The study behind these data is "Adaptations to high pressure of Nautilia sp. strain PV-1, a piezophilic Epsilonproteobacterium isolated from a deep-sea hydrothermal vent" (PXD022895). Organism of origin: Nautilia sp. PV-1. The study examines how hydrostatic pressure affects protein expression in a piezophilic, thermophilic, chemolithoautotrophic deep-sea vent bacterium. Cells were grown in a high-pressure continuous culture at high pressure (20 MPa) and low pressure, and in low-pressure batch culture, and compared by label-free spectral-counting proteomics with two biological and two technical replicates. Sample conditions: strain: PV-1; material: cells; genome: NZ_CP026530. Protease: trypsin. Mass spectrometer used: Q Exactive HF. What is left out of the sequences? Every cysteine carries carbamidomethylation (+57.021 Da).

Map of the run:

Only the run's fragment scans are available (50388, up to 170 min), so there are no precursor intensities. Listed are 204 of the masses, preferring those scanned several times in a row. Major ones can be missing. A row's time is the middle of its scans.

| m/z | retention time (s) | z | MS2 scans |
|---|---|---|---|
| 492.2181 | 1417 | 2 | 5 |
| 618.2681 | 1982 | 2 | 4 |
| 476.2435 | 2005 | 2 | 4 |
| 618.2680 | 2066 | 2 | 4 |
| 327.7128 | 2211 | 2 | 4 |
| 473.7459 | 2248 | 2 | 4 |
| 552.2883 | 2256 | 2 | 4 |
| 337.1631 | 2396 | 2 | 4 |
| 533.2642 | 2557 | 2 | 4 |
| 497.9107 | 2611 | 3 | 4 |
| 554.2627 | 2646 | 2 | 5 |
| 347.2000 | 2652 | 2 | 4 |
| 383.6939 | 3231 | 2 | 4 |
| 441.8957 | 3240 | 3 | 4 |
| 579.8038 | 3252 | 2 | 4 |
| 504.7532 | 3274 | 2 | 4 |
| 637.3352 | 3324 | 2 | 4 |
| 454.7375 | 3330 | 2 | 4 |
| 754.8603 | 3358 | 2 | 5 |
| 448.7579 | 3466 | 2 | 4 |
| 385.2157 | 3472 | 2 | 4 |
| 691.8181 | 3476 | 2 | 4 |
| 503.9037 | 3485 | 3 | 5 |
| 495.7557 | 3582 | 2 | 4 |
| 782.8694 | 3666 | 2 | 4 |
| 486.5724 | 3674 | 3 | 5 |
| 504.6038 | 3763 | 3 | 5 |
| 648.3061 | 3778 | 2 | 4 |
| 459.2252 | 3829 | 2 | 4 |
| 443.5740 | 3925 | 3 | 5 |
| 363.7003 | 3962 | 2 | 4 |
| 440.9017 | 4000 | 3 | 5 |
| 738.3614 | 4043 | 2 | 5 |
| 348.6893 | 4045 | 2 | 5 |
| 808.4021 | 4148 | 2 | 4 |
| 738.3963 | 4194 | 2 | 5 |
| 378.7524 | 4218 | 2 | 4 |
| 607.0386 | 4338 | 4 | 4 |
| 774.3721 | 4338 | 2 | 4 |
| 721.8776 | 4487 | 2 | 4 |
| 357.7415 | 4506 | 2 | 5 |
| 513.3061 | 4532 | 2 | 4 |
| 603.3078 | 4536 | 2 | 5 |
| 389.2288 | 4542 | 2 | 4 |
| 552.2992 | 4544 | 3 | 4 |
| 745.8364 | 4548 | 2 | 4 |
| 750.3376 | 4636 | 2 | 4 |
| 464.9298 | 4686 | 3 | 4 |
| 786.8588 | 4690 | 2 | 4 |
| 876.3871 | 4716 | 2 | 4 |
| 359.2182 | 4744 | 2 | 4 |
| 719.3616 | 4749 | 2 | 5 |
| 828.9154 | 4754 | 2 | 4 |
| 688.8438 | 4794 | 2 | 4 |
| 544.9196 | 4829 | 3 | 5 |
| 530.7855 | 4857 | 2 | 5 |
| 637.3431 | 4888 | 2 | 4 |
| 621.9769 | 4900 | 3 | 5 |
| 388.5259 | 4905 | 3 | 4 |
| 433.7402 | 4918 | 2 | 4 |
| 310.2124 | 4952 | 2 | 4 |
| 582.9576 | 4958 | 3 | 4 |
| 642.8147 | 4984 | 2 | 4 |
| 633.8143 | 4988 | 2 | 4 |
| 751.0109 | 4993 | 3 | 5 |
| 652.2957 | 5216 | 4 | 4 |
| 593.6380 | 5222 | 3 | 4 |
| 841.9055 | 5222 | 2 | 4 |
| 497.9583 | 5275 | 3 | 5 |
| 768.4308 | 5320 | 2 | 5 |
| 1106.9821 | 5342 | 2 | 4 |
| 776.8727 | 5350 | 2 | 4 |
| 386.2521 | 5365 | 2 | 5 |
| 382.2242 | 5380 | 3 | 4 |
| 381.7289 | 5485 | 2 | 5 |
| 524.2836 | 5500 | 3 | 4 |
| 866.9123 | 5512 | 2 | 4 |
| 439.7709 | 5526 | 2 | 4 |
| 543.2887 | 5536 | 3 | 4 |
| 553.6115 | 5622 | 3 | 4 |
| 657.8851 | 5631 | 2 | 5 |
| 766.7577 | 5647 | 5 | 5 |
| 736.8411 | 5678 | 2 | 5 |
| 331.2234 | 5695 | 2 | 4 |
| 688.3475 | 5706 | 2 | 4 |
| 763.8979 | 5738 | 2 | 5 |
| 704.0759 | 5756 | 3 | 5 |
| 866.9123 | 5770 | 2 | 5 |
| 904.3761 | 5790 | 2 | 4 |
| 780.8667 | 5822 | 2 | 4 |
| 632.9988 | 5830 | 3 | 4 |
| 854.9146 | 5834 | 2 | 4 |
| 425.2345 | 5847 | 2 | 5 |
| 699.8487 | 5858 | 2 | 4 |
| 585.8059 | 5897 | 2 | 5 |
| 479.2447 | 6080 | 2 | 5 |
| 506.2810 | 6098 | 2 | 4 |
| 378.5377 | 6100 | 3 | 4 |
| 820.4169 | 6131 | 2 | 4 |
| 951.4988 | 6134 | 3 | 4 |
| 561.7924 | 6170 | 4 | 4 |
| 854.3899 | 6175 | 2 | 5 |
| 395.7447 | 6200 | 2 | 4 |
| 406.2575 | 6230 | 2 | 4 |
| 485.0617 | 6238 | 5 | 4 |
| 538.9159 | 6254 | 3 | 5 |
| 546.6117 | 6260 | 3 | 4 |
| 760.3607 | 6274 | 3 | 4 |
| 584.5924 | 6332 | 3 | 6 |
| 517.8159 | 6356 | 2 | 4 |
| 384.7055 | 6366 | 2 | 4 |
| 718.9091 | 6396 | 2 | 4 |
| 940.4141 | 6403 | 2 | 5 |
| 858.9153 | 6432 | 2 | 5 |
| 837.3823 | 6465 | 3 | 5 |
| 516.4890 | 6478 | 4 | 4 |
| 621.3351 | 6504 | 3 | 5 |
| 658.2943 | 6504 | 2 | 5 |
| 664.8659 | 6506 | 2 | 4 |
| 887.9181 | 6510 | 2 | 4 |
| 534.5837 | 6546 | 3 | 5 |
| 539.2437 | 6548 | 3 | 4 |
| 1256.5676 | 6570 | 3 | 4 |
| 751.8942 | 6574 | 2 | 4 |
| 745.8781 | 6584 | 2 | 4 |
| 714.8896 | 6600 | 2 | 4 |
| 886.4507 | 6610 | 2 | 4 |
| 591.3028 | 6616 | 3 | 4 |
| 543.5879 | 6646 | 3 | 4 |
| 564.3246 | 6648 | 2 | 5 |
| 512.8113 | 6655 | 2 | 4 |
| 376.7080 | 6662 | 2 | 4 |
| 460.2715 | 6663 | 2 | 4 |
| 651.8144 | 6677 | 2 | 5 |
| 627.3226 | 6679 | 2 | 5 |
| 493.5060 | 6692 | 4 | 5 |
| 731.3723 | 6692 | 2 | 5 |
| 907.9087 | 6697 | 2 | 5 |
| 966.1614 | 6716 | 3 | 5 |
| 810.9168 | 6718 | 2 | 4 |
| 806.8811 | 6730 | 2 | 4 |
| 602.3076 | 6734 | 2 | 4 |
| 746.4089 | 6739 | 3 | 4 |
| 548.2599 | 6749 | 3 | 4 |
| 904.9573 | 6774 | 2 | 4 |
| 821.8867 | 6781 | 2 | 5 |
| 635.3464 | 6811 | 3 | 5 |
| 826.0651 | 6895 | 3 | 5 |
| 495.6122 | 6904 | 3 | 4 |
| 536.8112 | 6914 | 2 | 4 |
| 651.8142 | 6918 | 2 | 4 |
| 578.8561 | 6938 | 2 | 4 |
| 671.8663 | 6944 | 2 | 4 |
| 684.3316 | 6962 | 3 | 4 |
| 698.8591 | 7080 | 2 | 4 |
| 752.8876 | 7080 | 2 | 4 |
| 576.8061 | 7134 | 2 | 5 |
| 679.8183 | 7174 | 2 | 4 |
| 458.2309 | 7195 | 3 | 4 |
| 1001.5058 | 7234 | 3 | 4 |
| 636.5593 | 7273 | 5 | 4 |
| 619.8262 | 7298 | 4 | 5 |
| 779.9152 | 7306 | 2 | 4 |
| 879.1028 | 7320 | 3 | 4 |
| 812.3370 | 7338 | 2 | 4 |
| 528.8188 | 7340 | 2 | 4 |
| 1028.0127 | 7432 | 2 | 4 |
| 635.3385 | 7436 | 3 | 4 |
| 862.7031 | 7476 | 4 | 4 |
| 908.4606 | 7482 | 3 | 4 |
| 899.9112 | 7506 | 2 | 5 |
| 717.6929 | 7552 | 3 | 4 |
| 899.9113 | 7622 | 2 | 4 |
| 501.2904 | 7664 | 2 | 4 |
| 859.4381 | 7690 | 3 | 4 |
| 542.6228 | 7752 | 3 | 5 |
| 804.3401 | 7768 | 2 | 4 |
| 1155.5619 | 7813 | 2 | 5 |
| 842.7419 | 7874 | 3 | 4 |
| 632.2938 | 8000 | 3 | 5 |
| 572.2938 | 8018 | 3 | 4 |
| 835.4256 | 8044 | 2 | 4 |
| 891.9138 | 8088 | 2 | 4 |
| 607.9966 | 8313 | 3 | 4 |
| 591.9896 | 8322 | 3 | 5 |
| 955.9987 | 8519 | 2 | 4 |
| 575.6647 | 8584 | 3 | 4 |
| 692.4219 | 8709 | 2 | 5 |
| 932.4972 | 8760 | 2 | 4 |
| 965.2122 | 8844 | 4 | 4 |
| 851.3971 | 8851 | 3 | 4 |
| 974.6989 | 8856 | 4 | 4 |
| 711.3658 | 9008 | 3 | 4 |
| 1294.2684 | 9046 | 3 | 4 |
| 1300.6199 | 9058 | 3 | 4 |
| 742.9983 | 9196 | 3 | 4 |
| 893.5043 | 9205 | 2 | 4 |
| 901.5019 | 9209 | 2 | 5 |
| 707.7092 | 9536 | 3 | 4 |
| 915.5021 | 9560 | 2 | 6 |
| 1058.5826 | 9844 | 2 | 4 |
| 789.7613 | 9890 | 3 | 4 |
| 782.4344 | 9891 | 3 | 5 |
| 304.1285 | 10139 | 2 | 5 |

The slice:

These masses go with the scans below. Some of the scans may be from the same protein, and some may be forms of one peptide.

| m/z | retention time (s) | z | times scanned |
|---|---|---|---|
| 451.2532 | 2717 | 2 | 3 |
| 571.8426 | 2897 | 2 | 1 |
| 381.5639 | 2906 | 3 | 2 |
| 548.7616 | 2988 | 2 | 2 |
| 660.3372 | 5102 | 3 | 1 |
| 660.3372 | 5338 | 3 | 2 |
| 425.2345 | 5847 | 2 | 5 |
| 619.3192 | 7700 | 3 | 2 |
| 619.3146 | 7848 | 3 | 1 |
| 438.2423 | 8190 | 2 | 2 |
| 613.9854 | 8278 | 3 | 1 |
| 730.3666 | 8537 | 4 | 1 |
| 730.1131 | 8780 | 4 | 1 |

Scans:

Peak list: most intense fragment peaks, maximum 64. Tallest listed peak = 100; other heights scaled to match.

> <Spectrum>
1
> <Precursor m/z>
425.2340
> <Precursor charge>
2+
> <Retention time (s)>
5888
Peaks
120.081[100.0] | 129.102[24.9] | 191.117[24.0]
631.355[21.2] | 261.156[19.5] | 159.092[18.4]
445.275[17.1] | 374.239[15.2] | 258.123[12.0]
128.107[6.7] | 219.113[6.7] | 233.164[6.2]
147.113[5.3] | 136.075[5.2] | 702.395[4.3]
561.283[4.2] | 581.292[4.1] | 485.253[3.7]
Annotated peaks: 147.11 -> y1 | 261.16 -> y2 | 374.24 -> y3 | 445.28 -> y4 | 631.36 -> y5 | 702.40 -> y6 | 219.11 -> b2 | 129.10 -> y1-H2O | 191.12 -> a2 | 258.12 -> internal AW | 485.25 -> internal WALN | 120.08 -> imm. F | 159.09 -> imm. W
Call: FAWALNK
ID confidence: near certain
Not ruled out: n/a
From: Large ribosomal subunit protein uL10 (rplJ, B9L7J4, Nautilia profundicola)

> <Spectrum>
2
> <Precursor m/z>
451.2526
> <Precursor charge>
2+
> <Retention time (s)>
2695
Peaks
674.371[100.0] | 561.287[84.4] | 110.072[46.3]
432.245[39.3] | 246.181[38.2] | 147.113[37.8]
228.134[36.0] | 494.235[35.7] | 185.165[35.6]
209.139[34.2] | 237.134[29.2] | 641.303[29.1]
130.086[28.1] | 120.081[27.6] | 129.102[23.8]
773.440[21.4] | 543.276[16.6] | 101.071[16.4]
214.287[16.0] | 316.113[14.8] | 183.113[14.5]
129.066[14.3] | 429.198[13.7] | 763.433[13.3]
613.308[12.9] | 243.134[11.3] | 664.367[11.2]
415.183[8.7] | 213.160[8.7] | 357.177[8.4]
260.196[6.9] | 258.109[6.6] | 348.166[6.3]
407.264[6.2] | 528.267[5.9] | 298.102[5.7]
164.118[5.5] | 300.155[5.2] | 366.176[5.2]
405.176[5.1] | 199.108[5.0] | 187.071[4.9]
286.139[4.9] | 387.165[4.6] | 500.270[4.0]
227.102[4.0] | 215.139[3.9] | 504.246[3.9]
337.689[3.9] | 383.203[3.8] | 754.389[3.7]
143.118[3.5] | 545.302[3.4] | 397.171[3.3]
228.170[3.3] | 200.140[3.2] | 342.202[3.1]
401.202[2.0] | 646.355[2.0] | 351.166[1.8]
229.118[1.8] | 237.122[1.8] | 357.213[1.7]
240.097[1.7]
Annotated peaks: 147.11 -> y1 | 246.18 -> y2 | 432.25 -> y4 | 561.29 -> y5 | 674.37 -> y6 | 337.69 -> y6^2 | 773.44 -> y7 | 129.07 -> b2 | 228.13 -> b3 | 129.10 -> y1-H2O | 130.09 -> y1-NH3 | 228.17 -> y2-H2O | 357.21 -> y3-H2O | 543.28 -> y5-H2O | 101.07 -> a2 | 200.14 -> a3 | 185.17 -> internal VI-CO | 187.07 -> internal EG | 213.16 -> internal VI | 215.14 -> internal IE-CO | 229.12 -> internal EV | 243.13 -> internal IE | 286.14 -> internal GEV | 298.10 -> internal EGE-H2O | 300.16 -> internal IEG | 316.11 -> internal EGE | 342.20 -> internal VIE | 415.18 -> internal EGEV | 429.20 -> internal IEGE
Call: GAVIEGEVK
ID confidence: near certain
Not ruled out: n/a
From: Large ribosomal subunit protein uL10 (rplJ, B9L7J4, Nautilia profundicola)
Likely interfering peptide: HVEQFIK, 2+, precursor 450.75. Ions: 237.13 -> b2 | 260.20 -> y2 | 366.18 -> b3 | 407.26 -> y3 | 494.24 -> b4 | 641.30 -> b5 | 664.37 -> y5 | 754.39 -> b6 | 763.43 -> y6

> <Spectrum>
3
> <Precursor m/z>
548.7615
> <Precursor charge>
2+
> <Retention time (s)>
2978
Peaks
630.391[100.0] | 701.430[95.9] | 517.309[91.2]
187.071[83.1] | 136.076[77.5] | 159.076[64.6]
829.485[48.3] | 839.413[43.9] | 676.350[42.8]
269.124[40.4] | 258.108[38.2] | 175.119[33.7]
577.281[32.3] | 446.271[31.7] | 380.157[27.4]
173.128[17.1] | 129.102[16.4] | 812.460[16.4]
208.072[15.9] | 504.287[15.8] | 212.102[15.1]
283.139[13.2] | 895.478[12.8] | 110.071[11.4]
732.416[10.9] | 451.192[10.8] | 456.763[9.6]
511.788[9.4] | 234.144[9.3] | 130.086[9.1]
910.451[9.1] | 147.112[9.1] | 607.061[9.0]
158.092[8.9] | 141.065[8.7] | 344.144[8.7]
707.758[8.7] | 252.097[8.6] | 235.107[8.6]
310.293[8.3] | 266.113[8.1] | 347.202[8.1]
Annotated peaks: 147.11 -> y1 | 234.14 -> y2 | 577.28 -> y5 | 676.35 -> y6 | 839.41 -> y7 | 910.45 -> y8 | 187.07 -> b2 | 258.11 -> b3 | 129.10 -> y1-H2O | 130.09 -> y1-NH3 | 159.08 -> a2 | 344.14 -> internal VDE | 136.08 -> imm. Y
Call: DAAYVDEVSK
ID confidence: near certain
Not ruled out: n/a
From: Large ribosomal subunit protein uL10 (rplJ, B9L7J4, Nautilia profundicola)

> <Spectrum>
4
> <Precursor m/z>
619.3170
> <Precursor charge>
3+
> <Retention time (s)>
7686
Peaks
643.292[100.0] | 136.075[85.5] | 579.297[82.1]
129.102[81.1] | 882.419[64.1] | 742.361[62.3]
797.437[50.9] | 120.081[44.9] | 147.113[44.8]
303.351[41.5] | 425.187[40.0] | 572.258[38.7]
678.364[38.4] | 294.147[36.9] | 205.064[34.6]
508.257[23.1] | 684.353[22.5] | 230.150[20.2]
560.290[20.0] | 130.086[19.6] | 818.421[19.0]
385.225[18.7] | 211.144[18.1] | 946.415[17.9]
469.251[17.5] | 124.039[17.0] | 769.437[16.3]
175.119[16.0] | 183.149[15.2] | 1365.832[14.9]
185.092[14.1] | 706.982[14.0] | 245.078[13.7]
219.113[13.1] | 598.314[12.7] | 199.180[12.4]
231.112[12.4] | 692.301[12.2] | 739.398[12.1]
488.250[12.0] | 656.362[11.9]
Annotated peaks: 147.11 -> y1 | 294.15 -> y2 | 425.19 -> y3 | 572.26 -> y4 | 643.29 -> y5 | 742.36 -> y6 | 946.42 -> y8 | 211.14 -> b2 | 684.35 -> b6 | 797.44 -> b7 | 129.10 -> y1-H2O | 130.09 -> y1-NH3 | 230.15 -> y2-CH4SO | 508.26 -> y4-CH4SO | 579.30 -> y5-CH4SO | 678.36 -> y6-CH4SO | 882.42 -> y8-CH4SO | 598.31 -> b11-H2O^2 | 183.15 -> a2 | 656.36 -> a6 | 205.06 -> internal GM(ox) | 219.11 -> internal AF | 245.08 -> internal DE | 120.08 -> imm. F
Call: LPTKDELLGM(ox)VAFMM(ox)K
ID confidence: very likely
Not ruled out: n/a
From: Large ribosomal subunit protein uL10 (rplJ, B9L7J4, Nautilia profundicola)

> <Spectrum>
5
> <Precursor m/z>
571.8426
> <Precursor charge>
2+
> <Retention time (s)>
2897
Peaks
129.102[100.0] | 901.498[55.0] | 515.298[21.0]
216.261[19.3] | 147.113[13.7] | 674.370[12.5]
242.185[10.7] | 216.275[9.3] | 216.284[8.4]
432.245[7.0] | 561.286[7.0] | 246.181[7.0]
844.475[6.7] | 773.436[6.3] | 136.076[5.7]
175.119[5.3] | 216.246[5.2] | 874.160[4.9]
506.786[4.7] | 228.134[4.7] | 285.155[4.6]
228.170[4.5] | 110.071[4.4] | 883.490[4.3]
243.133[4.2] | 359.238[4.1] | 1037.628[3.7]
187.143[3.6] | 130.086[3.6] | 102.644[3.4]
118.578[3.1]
Relative to scan 2, this peptide measures about 241.18 Da heavier. The peaks in common include scan 2's y1, y2, y4, y5, y6 and y7.
Annotated peaks: 147.11 -> y1 | 246.18 -> y2 | 432.25 -> y4 | 561.29 -> y5 | 674.37 -> y6 | 773.44 -> y7 | 844.48 -> y8 | 901.50 -> y9 | 515.30 -> y10^2 | 242.19 -> b2 | 129.10 -> y1-H2O | 130.09 -> y1-NH3 | 228.17 -> y2-H2O | 883.49 -> y9-H2O | 506.79 -> y10-NH3^2 | 228.13 -> internal GAV | 243.13 -> internal IE
Call: IKGAVIEGEVK
ID confidence: near certain
Not ruled out: n/a
From: Large ribosomal subunit protein uL10 (rplJ, B9L7J4, Nautilia profundicola)

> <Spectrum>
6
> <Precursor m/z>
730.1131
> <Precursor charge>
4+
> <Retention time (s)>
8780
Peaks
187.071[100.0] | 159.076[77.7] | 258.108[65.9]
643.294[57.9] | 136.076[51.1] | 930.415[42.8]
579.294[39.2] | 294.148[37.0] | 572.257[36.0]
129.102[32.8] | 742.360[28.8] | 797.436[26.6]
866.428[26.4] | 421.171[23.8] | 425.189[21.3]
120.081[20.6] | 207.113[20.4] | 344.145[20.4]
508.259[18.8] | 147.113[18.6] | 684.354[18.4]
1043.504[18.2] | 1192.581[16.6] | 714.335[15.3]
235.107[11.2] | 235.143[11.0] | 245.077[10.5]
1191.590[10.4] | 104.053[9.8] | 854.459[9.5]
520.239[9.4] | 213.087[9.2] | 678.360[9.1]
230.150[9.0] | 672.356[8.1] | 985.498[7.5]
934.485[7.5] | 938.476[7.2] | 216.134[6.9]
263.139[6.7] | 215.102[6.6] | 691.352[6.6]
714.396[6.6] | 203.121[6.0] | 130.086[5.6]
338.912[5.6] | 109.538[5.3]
Relative to scan 4, this peptide measures about 1061.49 Da heavier. Recurring here: that scan's y1, y2, y3, y4, y5 and y6.
Annotated peaks: 147.11 -> y1 | 294.15 -> y2 | 425.19 -> y3 | 572.26 -> y4 | 643.29 -> y5 | 742.36 -> y6 | 930.42 -> y8 | 1043.50 -> y9 | 187.07 -> b2 | 258.11 -> b3 | 421.17 -> b4 | 520.24 -> b5 | 1191.59 -> b11 | 129.10 -> y1-H2O | 130.09 -> y1-NH3 | 230.15 -> y2-CH4SO | 508.26 -> y4-CH4SO | 579.29 -> y5-CH4SO | 678.36 -> y6-CH4SO | 866.43 -> y8-CH4SO | 159.08 -> a2 | 207.11 -> internal AY-CO | 215.10 -> internal VD | 216.13 -> internal SK | 235.11 -> internal AY | 235.14 -> internal YV-CO | 245.08 -> internal DE | 263.14 -> internal YV | 344.15 -> internal VDE | 684.35 -> internal PTKDEL | 104.05 -> imm. M | 120.08 -> imm. F | 136.08 -> imm. Y
Call: DAAYVDEVSKLPTKDELLGMVAFMM(ox)K
ID confidence: very likely
Not ruled out: DAAYVDEVSKLPTKDELLGMVAFM(ox)MK (long shot)
Too few site-determining ions to place the modification firmly.
From: Large ribosomal subunit protein uL10 (rplJ, B9L7J4, Nautilia profundicola)

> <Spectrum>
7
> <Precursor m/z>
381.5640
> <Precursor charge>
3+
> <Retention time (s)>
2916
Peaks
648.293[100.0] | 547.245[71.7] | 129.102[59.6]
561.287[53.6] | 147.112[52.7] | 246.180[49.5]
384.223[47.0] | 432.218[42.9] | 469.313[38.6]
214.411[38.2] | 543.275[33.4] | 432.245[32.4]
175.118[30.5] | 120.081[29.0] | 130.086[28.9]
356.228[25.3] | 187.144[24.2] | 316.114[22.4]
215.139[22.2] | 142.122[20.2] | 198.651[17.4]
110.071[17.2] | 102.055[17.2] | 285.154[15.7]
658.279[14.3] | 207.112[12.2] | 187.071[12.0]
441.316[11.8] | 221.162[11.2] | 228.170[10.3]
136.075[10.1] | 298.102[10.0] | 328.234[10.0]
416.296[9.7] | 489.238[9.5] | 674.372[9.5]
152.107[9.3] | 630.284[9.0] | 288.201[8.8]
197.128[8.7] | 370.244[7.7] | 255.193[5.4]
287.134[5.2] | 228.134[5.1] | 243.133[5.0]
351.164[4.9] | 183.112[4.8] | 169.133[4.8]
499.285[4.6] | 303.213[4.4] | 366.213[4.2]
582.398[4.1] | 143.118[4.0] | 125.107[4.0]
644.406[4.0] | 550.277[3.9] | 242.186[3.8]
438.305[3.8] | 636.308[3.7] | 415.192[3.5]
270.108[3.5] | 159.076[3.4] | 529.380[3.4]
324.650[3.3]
The same neutral mass as scan 5, at another charge and at about the same time. Shared peaks include that scan's b2, y1, y2, y4, y5 and y6.
Annotated peaks: 147.11 -> y1 | 246.18 -> y2 | 432.25 -> y4 | 561.29 -> y5 | 674.37 -> y6 | 242.19 -> b2 | 370.24 -> b4 | 469.31 -> b5 | 582.40 -> b6 | 129.10 -> y1-H2O | 130.09 -> y1-NH3 | 228.17 -> y2-H2O | 543.28 -> y5-H2O | 441.32 -> a5 | 228.13 -> internal GAV | 298.10 -> internal EGE-H2O | 316.11 -> internal EGE | 356.23 -> internal KGAV | 102.06 -> imm. E
Call: IKGAVIEGEVK
ID confidence: near certain
Not ruled out: n/a
From: Large ribosomal subunit protein uL10 (rplJ, B9L7J4, Nautilia profundicola)

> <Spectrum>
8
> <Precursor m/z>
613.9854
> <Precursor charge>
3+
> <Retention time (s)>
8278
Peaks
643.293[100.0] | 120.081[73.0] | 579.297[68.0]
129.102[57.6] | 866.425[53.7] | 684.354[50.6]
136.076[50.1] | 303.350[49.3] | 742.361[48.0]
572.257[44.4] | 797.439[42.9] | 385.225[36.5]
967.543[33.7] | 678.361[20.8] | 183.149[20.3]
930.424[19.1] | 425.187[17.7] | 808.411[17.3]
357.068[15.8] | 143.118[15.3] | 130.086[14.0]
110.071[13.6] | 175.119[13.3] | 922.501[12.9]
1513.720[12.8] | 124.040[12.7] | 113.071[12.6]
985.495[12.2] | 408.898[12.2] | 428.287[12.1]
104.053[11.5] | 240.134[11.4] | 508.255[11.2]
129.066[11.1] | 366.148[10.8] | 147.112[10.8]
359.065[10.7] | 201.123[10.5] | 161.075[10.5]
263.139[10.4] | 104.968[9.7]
Relative to scan 4, the neutral mass is about 15.99 Da lighter. Recurring here: that scan's b6, b7, y1, y3, y4, y5 and y6. Shifted by that mass: that scan's y8 to 930.42.
Annotated peaks: 147.11 -> y1 | 425.19 -> y3 | 572.26 -> y4 | 643.29 -> y5 | 742.36 -> y6 | 930.42 -> y8 | 684.35 -> b6 | 797.44 -> b7 | 967.54 -> b9 | 129.10 -> y1-H2O | 130.09 -> y1-NH3 | 508.26 -> y4-CH4SO | 579.30 -> y5-CH4SO | 678.36 -> y6-CH4SO | 866.43 -> y8-CH4SO | 183.15 -> a2 | 104.05 -> imm. M | 120.08 -> imm. F
Call: LPTKDELLGMVAFMM(ox)K
ID confidence: toss-up
Not ruled out: LPTKDELLGMVAFM(ox)MK (long shot)
Too few site-determining ions to place the modification firmly.
From: Large ribosomal subunit protein uL10 (rplJ, B9L7J4, Nautilia profundicola)

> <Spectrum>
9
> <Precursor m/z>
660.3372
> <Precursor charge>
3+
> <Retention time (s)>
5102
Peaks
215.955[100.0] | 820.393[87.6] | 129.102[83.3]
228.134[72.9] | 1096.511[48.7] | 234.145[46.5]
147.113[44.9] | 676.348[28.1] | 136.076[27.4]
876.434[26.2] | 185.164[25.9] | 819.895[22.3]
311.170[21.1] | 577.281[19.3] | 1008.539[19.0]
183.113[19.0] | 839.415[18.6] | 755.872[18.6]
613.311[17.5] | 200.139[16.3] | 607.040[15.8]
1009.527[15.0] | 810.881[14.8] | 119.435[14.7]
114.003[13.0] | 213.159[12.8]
Against scan 3, the neutral mass is about 882.48 Da heavier. Shared peaks include that scan's y1, y2, y5, y6 and y7.
Annotated peaks: 147.11 -> y1 | 234.15 -> y2 | 577.28 -> y5 | 676.35 -> y6 | 839.42 -> y7 | 1096.51 -> y10 | 819.90 -> y15^2 | 876.43 -> y16^2 | 228.13 -> b3 | 129.10 -> y1-H2O | 810.88 -> y15-H2O^2 | 200.14 -> a3 | 185.16 -> internal VI-CO | 213.16 -> internal VI | 136.08 -> imm. Y
Call: GAVIEGEVKDAAYVDEVSK
ID confidence: very likely
Not ruled out: n/a
From: Large ribosomal subunit protein uL10 (rplJ, B9L7J4, Nautilia profundicola)

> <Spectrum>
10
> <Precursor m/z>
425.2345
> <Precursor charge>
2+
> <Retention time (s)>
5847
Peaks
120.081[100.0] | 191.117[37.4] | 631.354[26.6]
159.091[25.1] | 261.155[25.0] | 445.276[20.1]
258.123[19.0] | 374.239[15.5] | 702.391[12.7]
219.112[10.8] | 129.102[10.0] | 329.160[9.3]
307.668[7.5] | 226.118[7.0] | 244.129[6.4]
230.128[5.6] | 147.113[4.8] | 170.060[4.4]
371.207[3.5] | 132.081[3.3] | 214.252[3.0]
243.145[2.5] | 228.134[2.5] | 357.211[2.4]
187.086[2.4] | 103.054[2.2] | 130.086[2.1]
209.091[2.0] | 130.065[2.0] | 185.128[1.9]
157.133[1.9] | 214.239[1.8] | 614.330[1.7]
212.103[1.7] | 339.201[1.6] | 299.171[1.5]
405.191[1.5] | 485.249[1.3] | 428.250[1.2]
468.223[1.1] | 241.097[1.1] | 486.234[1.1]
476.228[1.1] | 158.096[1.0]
Same precursor as scan 1. Recurring here: scan 1's b2, y1, y2, y3, y4, y5 and y6.
Annotated peaks: 147.11 -> y1 | 261.16 -> y2 | 374.24 -> y3 | 445.28 -> y4 | 631.35 -> y5 | 702.39 -> y6 | 219.11 -> b2 | 405.19 -> b3 | 476.23 -> b4 | 129.10 -> y1-H2O | 130.09 -> y1-NH3 | 243.15 -> y2-H2O | 244.13 -> y2-NH3 | 357.21 -> y3-NH3 | 428.25 -> y4-NH3 | 614.33 -> y5-NH3 | 307.67 -> y5-NH3^2 | 191.12 -> a2 | 157.13 -> internal AL-CO | 185.13 -> internal AL | 228.13 -> internal LN | 230.13 -> internal AW-CO | 258.12 -> internal AW | 299.17 -> internal ALN | 329.16 -> internal AWA | 371.21 -> internal WAL | 485.25 -> internal WALN | 120.08 -> imm. F | 159.09 -> imm. W
Call: FAWALNK
ID confidence: near certain
Not ruled out: n/a
From: Large ribosomal subunit protein uL10 (rplJ, B9L7J4, Nautilia profundicola)

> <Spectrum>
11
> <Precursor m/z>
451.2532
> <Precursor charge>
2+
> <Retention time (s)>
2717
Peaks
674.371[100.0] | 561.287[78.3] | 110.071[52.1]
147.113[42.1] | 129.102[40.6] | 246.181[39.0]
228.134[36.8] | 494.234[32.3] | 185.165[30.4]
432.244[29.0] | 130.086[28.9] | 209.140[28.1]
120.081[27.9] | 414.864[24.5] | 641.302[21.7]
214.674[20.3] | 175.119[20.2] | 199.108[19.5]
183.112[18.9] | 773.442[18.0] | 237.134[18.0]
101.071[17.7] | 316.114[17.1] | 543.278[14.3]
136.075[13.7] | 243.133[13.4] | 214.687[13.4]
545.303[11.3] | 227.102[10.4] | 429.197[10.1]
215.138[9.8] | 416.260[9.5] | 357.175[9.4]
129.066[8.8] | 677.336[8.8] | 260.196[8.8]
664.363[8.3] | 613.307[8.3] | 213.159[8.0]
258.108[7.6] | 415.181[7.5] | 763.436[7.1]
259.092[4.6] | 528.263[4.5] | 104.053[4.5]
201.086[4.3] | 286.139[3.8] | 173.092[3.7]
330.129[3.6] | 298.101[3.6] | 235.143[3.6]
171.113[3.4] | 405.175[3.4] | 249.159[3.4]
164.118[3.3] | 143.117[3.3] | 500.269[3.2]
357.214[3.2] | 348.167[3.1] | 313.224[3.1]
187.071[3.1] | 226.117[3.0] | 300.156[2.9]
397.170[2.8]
The same precursor as scan 2 and at about the same time. The peaks in common include that scan's b2, b3, y1, y2, y4, y5, y6 and y7.
Annotated peaks: 147.11 -> y1 | 246.18 -> y2 | 432.24 -> y4 | 561.29 -> y5 | 674.37 -> y6 | 773.44 -> y7 | 129.07 -> b2 | 228.13 -> b3 | 129.10 -> y1-H2O | 130.09 -> y1-NH3 | 357.21 -> y3-H2O | 543.28 -> y5-H2O | 101.07 -> a2 | 143.12 -> internal AV-CO | 171.11 -> internal AV | 185.17 -> internal VI-CO | 187.07 -> internal EG | 213.16 -> internal VI | 215.14 -> internal IE-CO | 243.13 -> internal IE | 286.14 -> internal GEV | 298.10 -> internal EGE-H2O | 300.16 -> internal IEG | 316.11 -> internal EGE | 415.18 -> internal EGEV | 429.20 -> internal IEGE
Call: GAVIEGEVK
ID confidence: near certain
Not ruled out: n/a
From: Large ribosomal subunit protein uL10 (rplJ, B9L7J4, Nautilia profundicola)

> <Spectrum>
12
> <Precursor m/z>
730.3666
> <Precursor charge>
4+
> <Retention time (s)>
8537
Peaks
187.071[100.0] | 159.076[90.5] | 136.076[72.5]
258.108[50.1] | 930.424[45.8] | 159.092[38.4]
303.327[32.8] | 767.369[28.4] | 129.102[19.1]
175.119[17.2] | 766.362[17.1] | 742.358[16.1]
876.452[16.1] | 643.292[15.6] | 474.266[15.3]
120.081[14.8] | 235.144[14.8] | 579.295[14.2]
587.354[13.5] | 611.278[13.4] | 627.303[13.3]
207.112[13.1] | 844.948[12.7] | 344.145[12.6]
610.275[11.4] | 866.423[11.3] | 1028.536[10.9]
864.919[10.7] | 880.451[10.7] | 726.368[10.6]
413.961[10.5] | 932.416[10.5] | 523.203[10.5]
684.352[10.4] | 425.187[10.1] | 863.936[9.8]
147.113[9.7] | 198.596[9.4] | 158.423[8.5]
Annotated peaks: 147.11 -> y1 | 425.19 -> y3 | 643.29 -> y5 | 742.36 -> y6 | 930.42 -> y8 | 863.94 -> y15^2 | 187.07 -> b2 | 258.11 -> b3 | 129.10 -> y1-H2O | 579.30 -> y5-CH4SO | 866.42 -> y8-CH4SO | 159.08 -> a2 | 344.15 -> internal VDE | 684.35 -> internal PTKDEL | 120.08 -> imm. F | 136.08 -> imm. Y
Call: DAAYVDEVSKLPTKDELLGMVAFM(ox)MK isolated at M+1
ID confidence: toss-up
Not ruled out: DAAYVDEVSKLPTKDELLGMVAFMM(ox)K isolated at M+1 (toss-up)
Too few site-determining ions to place the modification firmly.
From: Large ribosomal subunit protein uL10 (rplJ, B9L7J4, Nautilia profundicola)

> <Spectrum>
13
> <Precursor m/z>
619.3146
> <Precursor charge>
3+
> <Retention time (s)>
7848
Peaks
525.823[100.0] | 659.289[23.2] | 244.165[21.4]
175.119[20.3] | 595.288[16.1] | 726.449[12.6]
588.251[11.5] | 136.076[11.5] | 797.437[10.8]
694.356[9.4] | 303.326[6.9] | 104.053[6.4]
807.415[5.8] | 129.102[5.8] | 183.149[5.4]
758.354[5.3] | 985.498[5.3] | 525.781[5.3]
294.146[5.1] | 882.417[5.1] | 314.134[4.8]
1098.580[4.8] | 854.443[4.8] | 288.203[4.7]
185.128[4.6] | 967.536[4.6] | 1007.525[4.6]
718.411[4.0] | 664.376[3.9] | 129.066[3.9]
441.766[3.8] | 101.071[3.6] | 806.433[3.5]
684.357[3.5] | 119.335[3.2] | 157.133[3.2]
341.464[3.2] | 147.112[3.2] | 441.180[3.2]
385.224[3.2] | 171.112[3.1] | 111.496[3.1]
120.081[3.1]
Same precursor as scan 4, but 3 min later. A modification may sit on another residue here, which would move the fragments between the two sites. The peaks in common include that scan's b6, b7, y1 and y2.
Annotated peaks: 147.11 -> y1 | 294.15 -> y2 | 441.18 -> y3 | 588.25 -> y4 | 659.29 -> y5 | 758.35 -> y6 | 684.36 -> b6 | 797.44 -> b7 | 967.54 -> b9 | 1098.58 -> b10 | 129.10 -> y1-H2O | 595.29 -> y5-CH4SO | 694.36 -> y6-CH4SO | 882.42 -> y8-CH4SO | 183.15 -> a2 | 104.05 -> imm. M | 120.08 -> imm. F
Call: LPTKDELLGMVAFM(ox)M(ox)K
ID confidence: near certain
Not ruled out: n/a
From: Large ribosomal subunit protein uL10 (rplJ, B9L7J4, Nautilia profundicola)

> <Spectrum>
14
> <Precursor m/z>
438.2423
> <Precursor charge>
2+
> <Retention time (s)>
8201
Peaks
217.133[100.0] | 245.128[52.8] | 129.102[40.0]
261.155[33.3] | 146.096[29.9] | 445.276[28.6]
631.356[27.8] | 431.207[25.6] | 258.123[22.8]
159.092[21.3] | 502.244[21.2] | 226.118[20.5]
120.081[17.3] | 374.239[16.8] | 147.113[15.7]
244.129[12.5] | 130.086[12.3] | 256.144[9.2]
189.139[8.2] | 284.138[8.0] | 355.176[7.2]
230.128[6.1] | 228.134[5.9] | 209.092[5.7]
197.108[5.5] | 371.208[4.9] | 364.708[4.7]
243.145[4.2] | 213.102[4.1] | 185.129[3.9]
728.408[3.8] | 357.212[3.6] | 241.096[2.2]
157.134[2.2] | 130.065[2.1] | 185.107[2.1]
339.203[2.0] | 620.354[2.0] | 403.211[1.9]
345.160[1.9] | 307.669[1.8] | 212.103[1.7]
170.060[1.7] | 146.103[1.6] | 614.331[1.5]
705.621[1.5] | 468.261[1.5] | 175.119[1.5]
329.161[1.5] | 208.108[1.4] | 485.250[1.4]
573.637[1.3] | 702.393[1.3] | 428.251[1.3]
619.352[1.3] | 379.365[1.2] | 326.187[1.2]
Relative to scan 10, the neutral mass is about 26.02 Da heavier. Recurring here: that scan's y1, y2, y3, y4, y5 and y6. Moved by the same mass: scan 10's b2 to 245.13, b3 to 431.21, b4 to 502.24.
Annotated peaks: 147.11 -> y1 | 261.16 -> y2 | 374.24 -> y3 | 445.28 -> y4 | 631.36 -> y5 | 702.39 -> y6 | 245.13 -> b2 | 431.21 -> b3 | 502.24 -> b4 | 129.10 -> y1-H2O | 130.09 -> y1-NH3 | 243.15 -> y2-H2O | 244.13 -> y2-NH3 | 357.21 -> y3-NH3 | 428.25 -> y4-NH3 | 614.33 -> y5-NH3 | 307.67 -> y5-NH3^2 | 146.10 -> a1 | 217.13 -> a2 | 403.21 -> a3 | 157.13 -> internal AL-CO | 185.13 -> internal AL | 228.13 -> internal LN | 230.13 -> internal AW-CO | 258.12 -> internal AW | 329.16 -> internal AWA | 371.21 -> internal WAL | 485.25 -> internal WALN | 120.08 -> imm. F | 159.09 -> imm. W
Call: (+26)-FAWALNK
ID confidence: very likely
Not ruled out: n/a
From: Large ribosomal subunit protein uL10 (rplJ, B9L7J4, Nautilia profundicola)

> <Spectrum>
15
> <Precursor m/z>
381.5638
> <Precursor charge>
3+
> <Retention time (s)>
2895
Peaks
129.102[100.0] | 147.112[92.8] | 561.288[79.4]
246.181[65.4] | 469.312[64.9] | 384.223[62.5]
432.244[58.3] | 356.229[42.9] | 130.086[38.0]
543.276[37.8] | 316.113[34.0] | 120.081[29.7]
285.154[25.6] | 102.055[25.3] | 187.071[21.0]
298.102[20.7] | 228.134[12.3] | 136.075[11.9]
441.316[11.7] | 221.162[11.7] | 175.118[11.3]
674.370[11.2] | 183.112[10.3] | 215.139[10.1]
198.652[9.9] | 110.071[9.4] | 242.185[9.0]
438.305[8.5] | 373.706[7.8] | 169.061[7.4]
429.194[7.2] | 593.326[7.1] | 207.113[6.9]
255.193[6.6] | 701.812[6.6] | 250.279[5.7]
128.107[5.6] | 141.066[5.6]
The same precursor as scan 7 and at about the same time. The peaks in common include that scan's b2, b5, y1, y2, y4, y5 and y6.
Annotated peaks: 147.11 -> y1 | 246.18 -> y2 | 432.24 -> y4 | 561.29 -> y5 | 674.37 -> y6 | 242.19 -> b2 | 469.31 -> b5 | 129.10 -> y1-H2O | 130.09 -> y1-NH3 | 543.28 -> y5-H2O | 441.32 -> a5 | 169.06 -> internal EG-H2O | 187.07 -> internal EG | 228.13 -> internal GAV | 298.10 -> internal EGE-H2O | 316.11 -> internal EGE | 356.23 -> internal KGAV | 429.19 -> internal IEGE | 102.06 -> imm. E
Call: IKGAVIEGEVK
ID confidence: near certain
Not ruled out: n/a
From: Large ribosomal subunit protein uL10 (rplJ, B9L7J4, Nautilia profundicola)

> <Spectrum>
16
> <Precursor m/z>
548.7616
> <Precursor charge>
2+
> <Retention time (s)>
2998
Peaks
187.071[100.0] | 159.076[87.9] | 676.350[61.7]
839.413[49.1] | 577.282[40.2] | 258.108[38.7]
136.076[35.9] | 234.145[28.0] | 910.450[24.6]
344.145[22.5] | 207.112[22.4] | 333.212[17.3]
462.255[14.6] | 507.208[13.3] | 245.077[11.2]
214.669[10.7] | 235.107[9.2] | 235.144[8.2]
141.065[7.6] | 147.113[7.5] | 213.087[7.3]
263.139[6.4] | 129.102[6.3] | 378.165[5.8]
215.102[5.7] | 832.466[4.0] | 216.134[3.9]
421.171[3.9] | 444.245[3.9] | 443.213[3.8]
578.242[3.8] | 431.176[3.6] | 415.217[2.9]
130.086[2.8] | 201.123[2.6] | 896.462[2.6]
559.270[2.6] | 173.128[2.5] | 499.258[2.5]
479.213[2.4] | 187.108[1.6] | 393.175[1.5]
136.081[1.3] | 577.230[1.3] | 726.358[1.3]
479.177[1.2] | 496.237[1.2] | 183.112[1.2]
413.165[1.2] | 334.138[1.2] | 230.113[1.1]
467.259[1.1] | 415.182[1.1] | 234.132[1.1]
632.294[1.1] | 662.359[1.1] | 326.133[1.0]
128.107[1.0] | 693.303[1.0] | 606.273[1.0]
The same precursor as scan 3 and at about the same time. The peaks in common include that scan's b2, b3, y1, y2, y5, y6, y7 and y8.
Annotated peaks: 147.11 -> y1 | 234.15 -> y2 | 333.21 -> y3 | 462.26 -> y4 | 577.28 -> y5 | 676.35 -> y6 | 839.41 -> y7 | 910.45 -> y8 | 187.07 -> b2 | 258.11 -> b3 | 421.17 -> b4 | 129.10 -> y1-H2O | 130.09 -> y1-NH3 | 216.13 -> y2-H2O | 444.25 -> y4-H2O | 559.27 -> y5-H2O | 159.08 -> a2 | 230.11 -> a3 | 393.18 -> a4 | 187.11 -> internal VS | 207.11 -> internal AY-CO | 215.10 -> internal VD | 235.11 -> internal AY | 235.14 -> internal YV-CO | 245.08 -> internal DE | 263.14 -> internal YV | 326.13 -> internal VDE-H2O | 344.15 -> internal VDE | 378.17 -> internal YVD | 431.18 -> internal DEVS | 443.21 -> internal VDEV | 507.21 -> internal YVDE | 136.08 -> imm. Y
Call: DAAYVDEVSK
ID confidence: near certain
Not ruled out: n/a
From: Large ribosomal subunit protein uL10 (rplJ, B9L7J4, Nautilia profundicola)

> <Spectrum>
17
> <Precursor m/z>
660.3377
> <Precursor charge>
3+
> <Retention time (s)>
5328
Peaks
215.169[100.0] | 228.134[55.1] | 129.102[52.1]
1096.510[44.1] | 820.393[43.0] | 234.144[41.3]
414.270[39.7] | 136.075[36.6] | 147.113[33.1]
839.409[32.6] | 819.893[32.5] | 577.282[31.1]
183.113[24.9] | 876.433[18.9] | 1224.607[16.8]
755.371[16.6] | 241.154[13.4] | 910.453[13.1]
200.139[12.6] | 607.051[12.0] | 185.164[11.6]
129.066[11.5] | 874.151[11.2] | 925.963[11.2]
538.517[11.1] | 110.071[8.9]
The same precursor as scan 9, but 4 min later. The peaks in common include scan 9's b3, y1, y2, y5, y7, y10, y15^2 and y16^2.
Annotated peaks: 147.11 -> y1 | 234.14 -> y2 | 577.28 -> y5 | 839.41 -> y7 | 910.45 -> y8 | 1096.51 -> y10 | 1224.61 -> y11 | 755.37 -> y14^2 | 819.89 -> y15^2 | 876.43 -> y16^2 | 925.96 -> y17^2 | 129.07 -> b2 | 228.13 -> b3 | 129.10 -> y1-H2O | 200.14 -> a3 | 136.08 -> imm. Y | 820.39 -> y15^2 13C
Call: GAVIEGEVKDAAYVDEVSK
ID confidence: near certain
Not ruled out: n/a
From: Large ribosomal subunit protein uL10 (rplJ, B9L7J4, Nautilia profundicola)

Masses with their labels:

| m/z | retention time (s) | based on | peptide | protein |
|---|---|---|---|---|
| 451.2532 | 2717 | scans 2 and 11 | GAVIEGEVK | rplJ |
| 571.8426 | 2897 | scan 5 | IKGAVIEGEVK | rplJ |
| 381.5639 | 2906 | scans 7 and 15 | IKGAVIEGEVK | rplJ |
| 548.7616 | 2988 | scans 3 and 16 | DAAYVDEVSK | rplJ |
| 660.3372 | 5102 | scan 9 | GAVIEGEVKDAAYVDEVSK | rplJ |
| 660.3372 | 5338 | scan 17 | GAVIEGEVKDAAYVDEVSK | rplJ |
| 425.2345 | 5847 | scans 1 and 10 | FAWALNK | rplJ |
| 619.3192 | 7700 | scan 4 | LPTKDELLGM(ox)VAFMM(ox)K | rplJ |
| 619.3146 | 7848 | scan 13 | LPTKDELLGMVAFM(ox)M(ox)K | rplJ |
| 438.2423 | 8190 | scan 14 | (+26)-FAWALNK | rplJ |
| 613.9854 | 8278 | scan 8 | LPTKDELLGMVAFMM(ox)K (site uncertain) | rplJ |
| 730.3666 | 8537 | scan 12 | DAAYVDEVSKLPTKDELLGMVAFM(ox)MK isolated at M+1 (site uncertain) | rplJ |
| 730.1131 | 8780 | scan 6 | DAAYVDEVSKLPTKDELLGMVAFMM(ox)K (site uncertain) | rplJ |

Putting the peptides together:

- Scans 1, 2, 3, 4, 5, 6, 7, 8, 9, 10, 11, 12, 13, 14, 15, 16 and 17: 7 peptides of Large ribosomal subunit protein uL10 (rplJ, B9L7J4, Nautilia profundicola). These scans cover residues 103-139 and 145-151 of its 159 residues.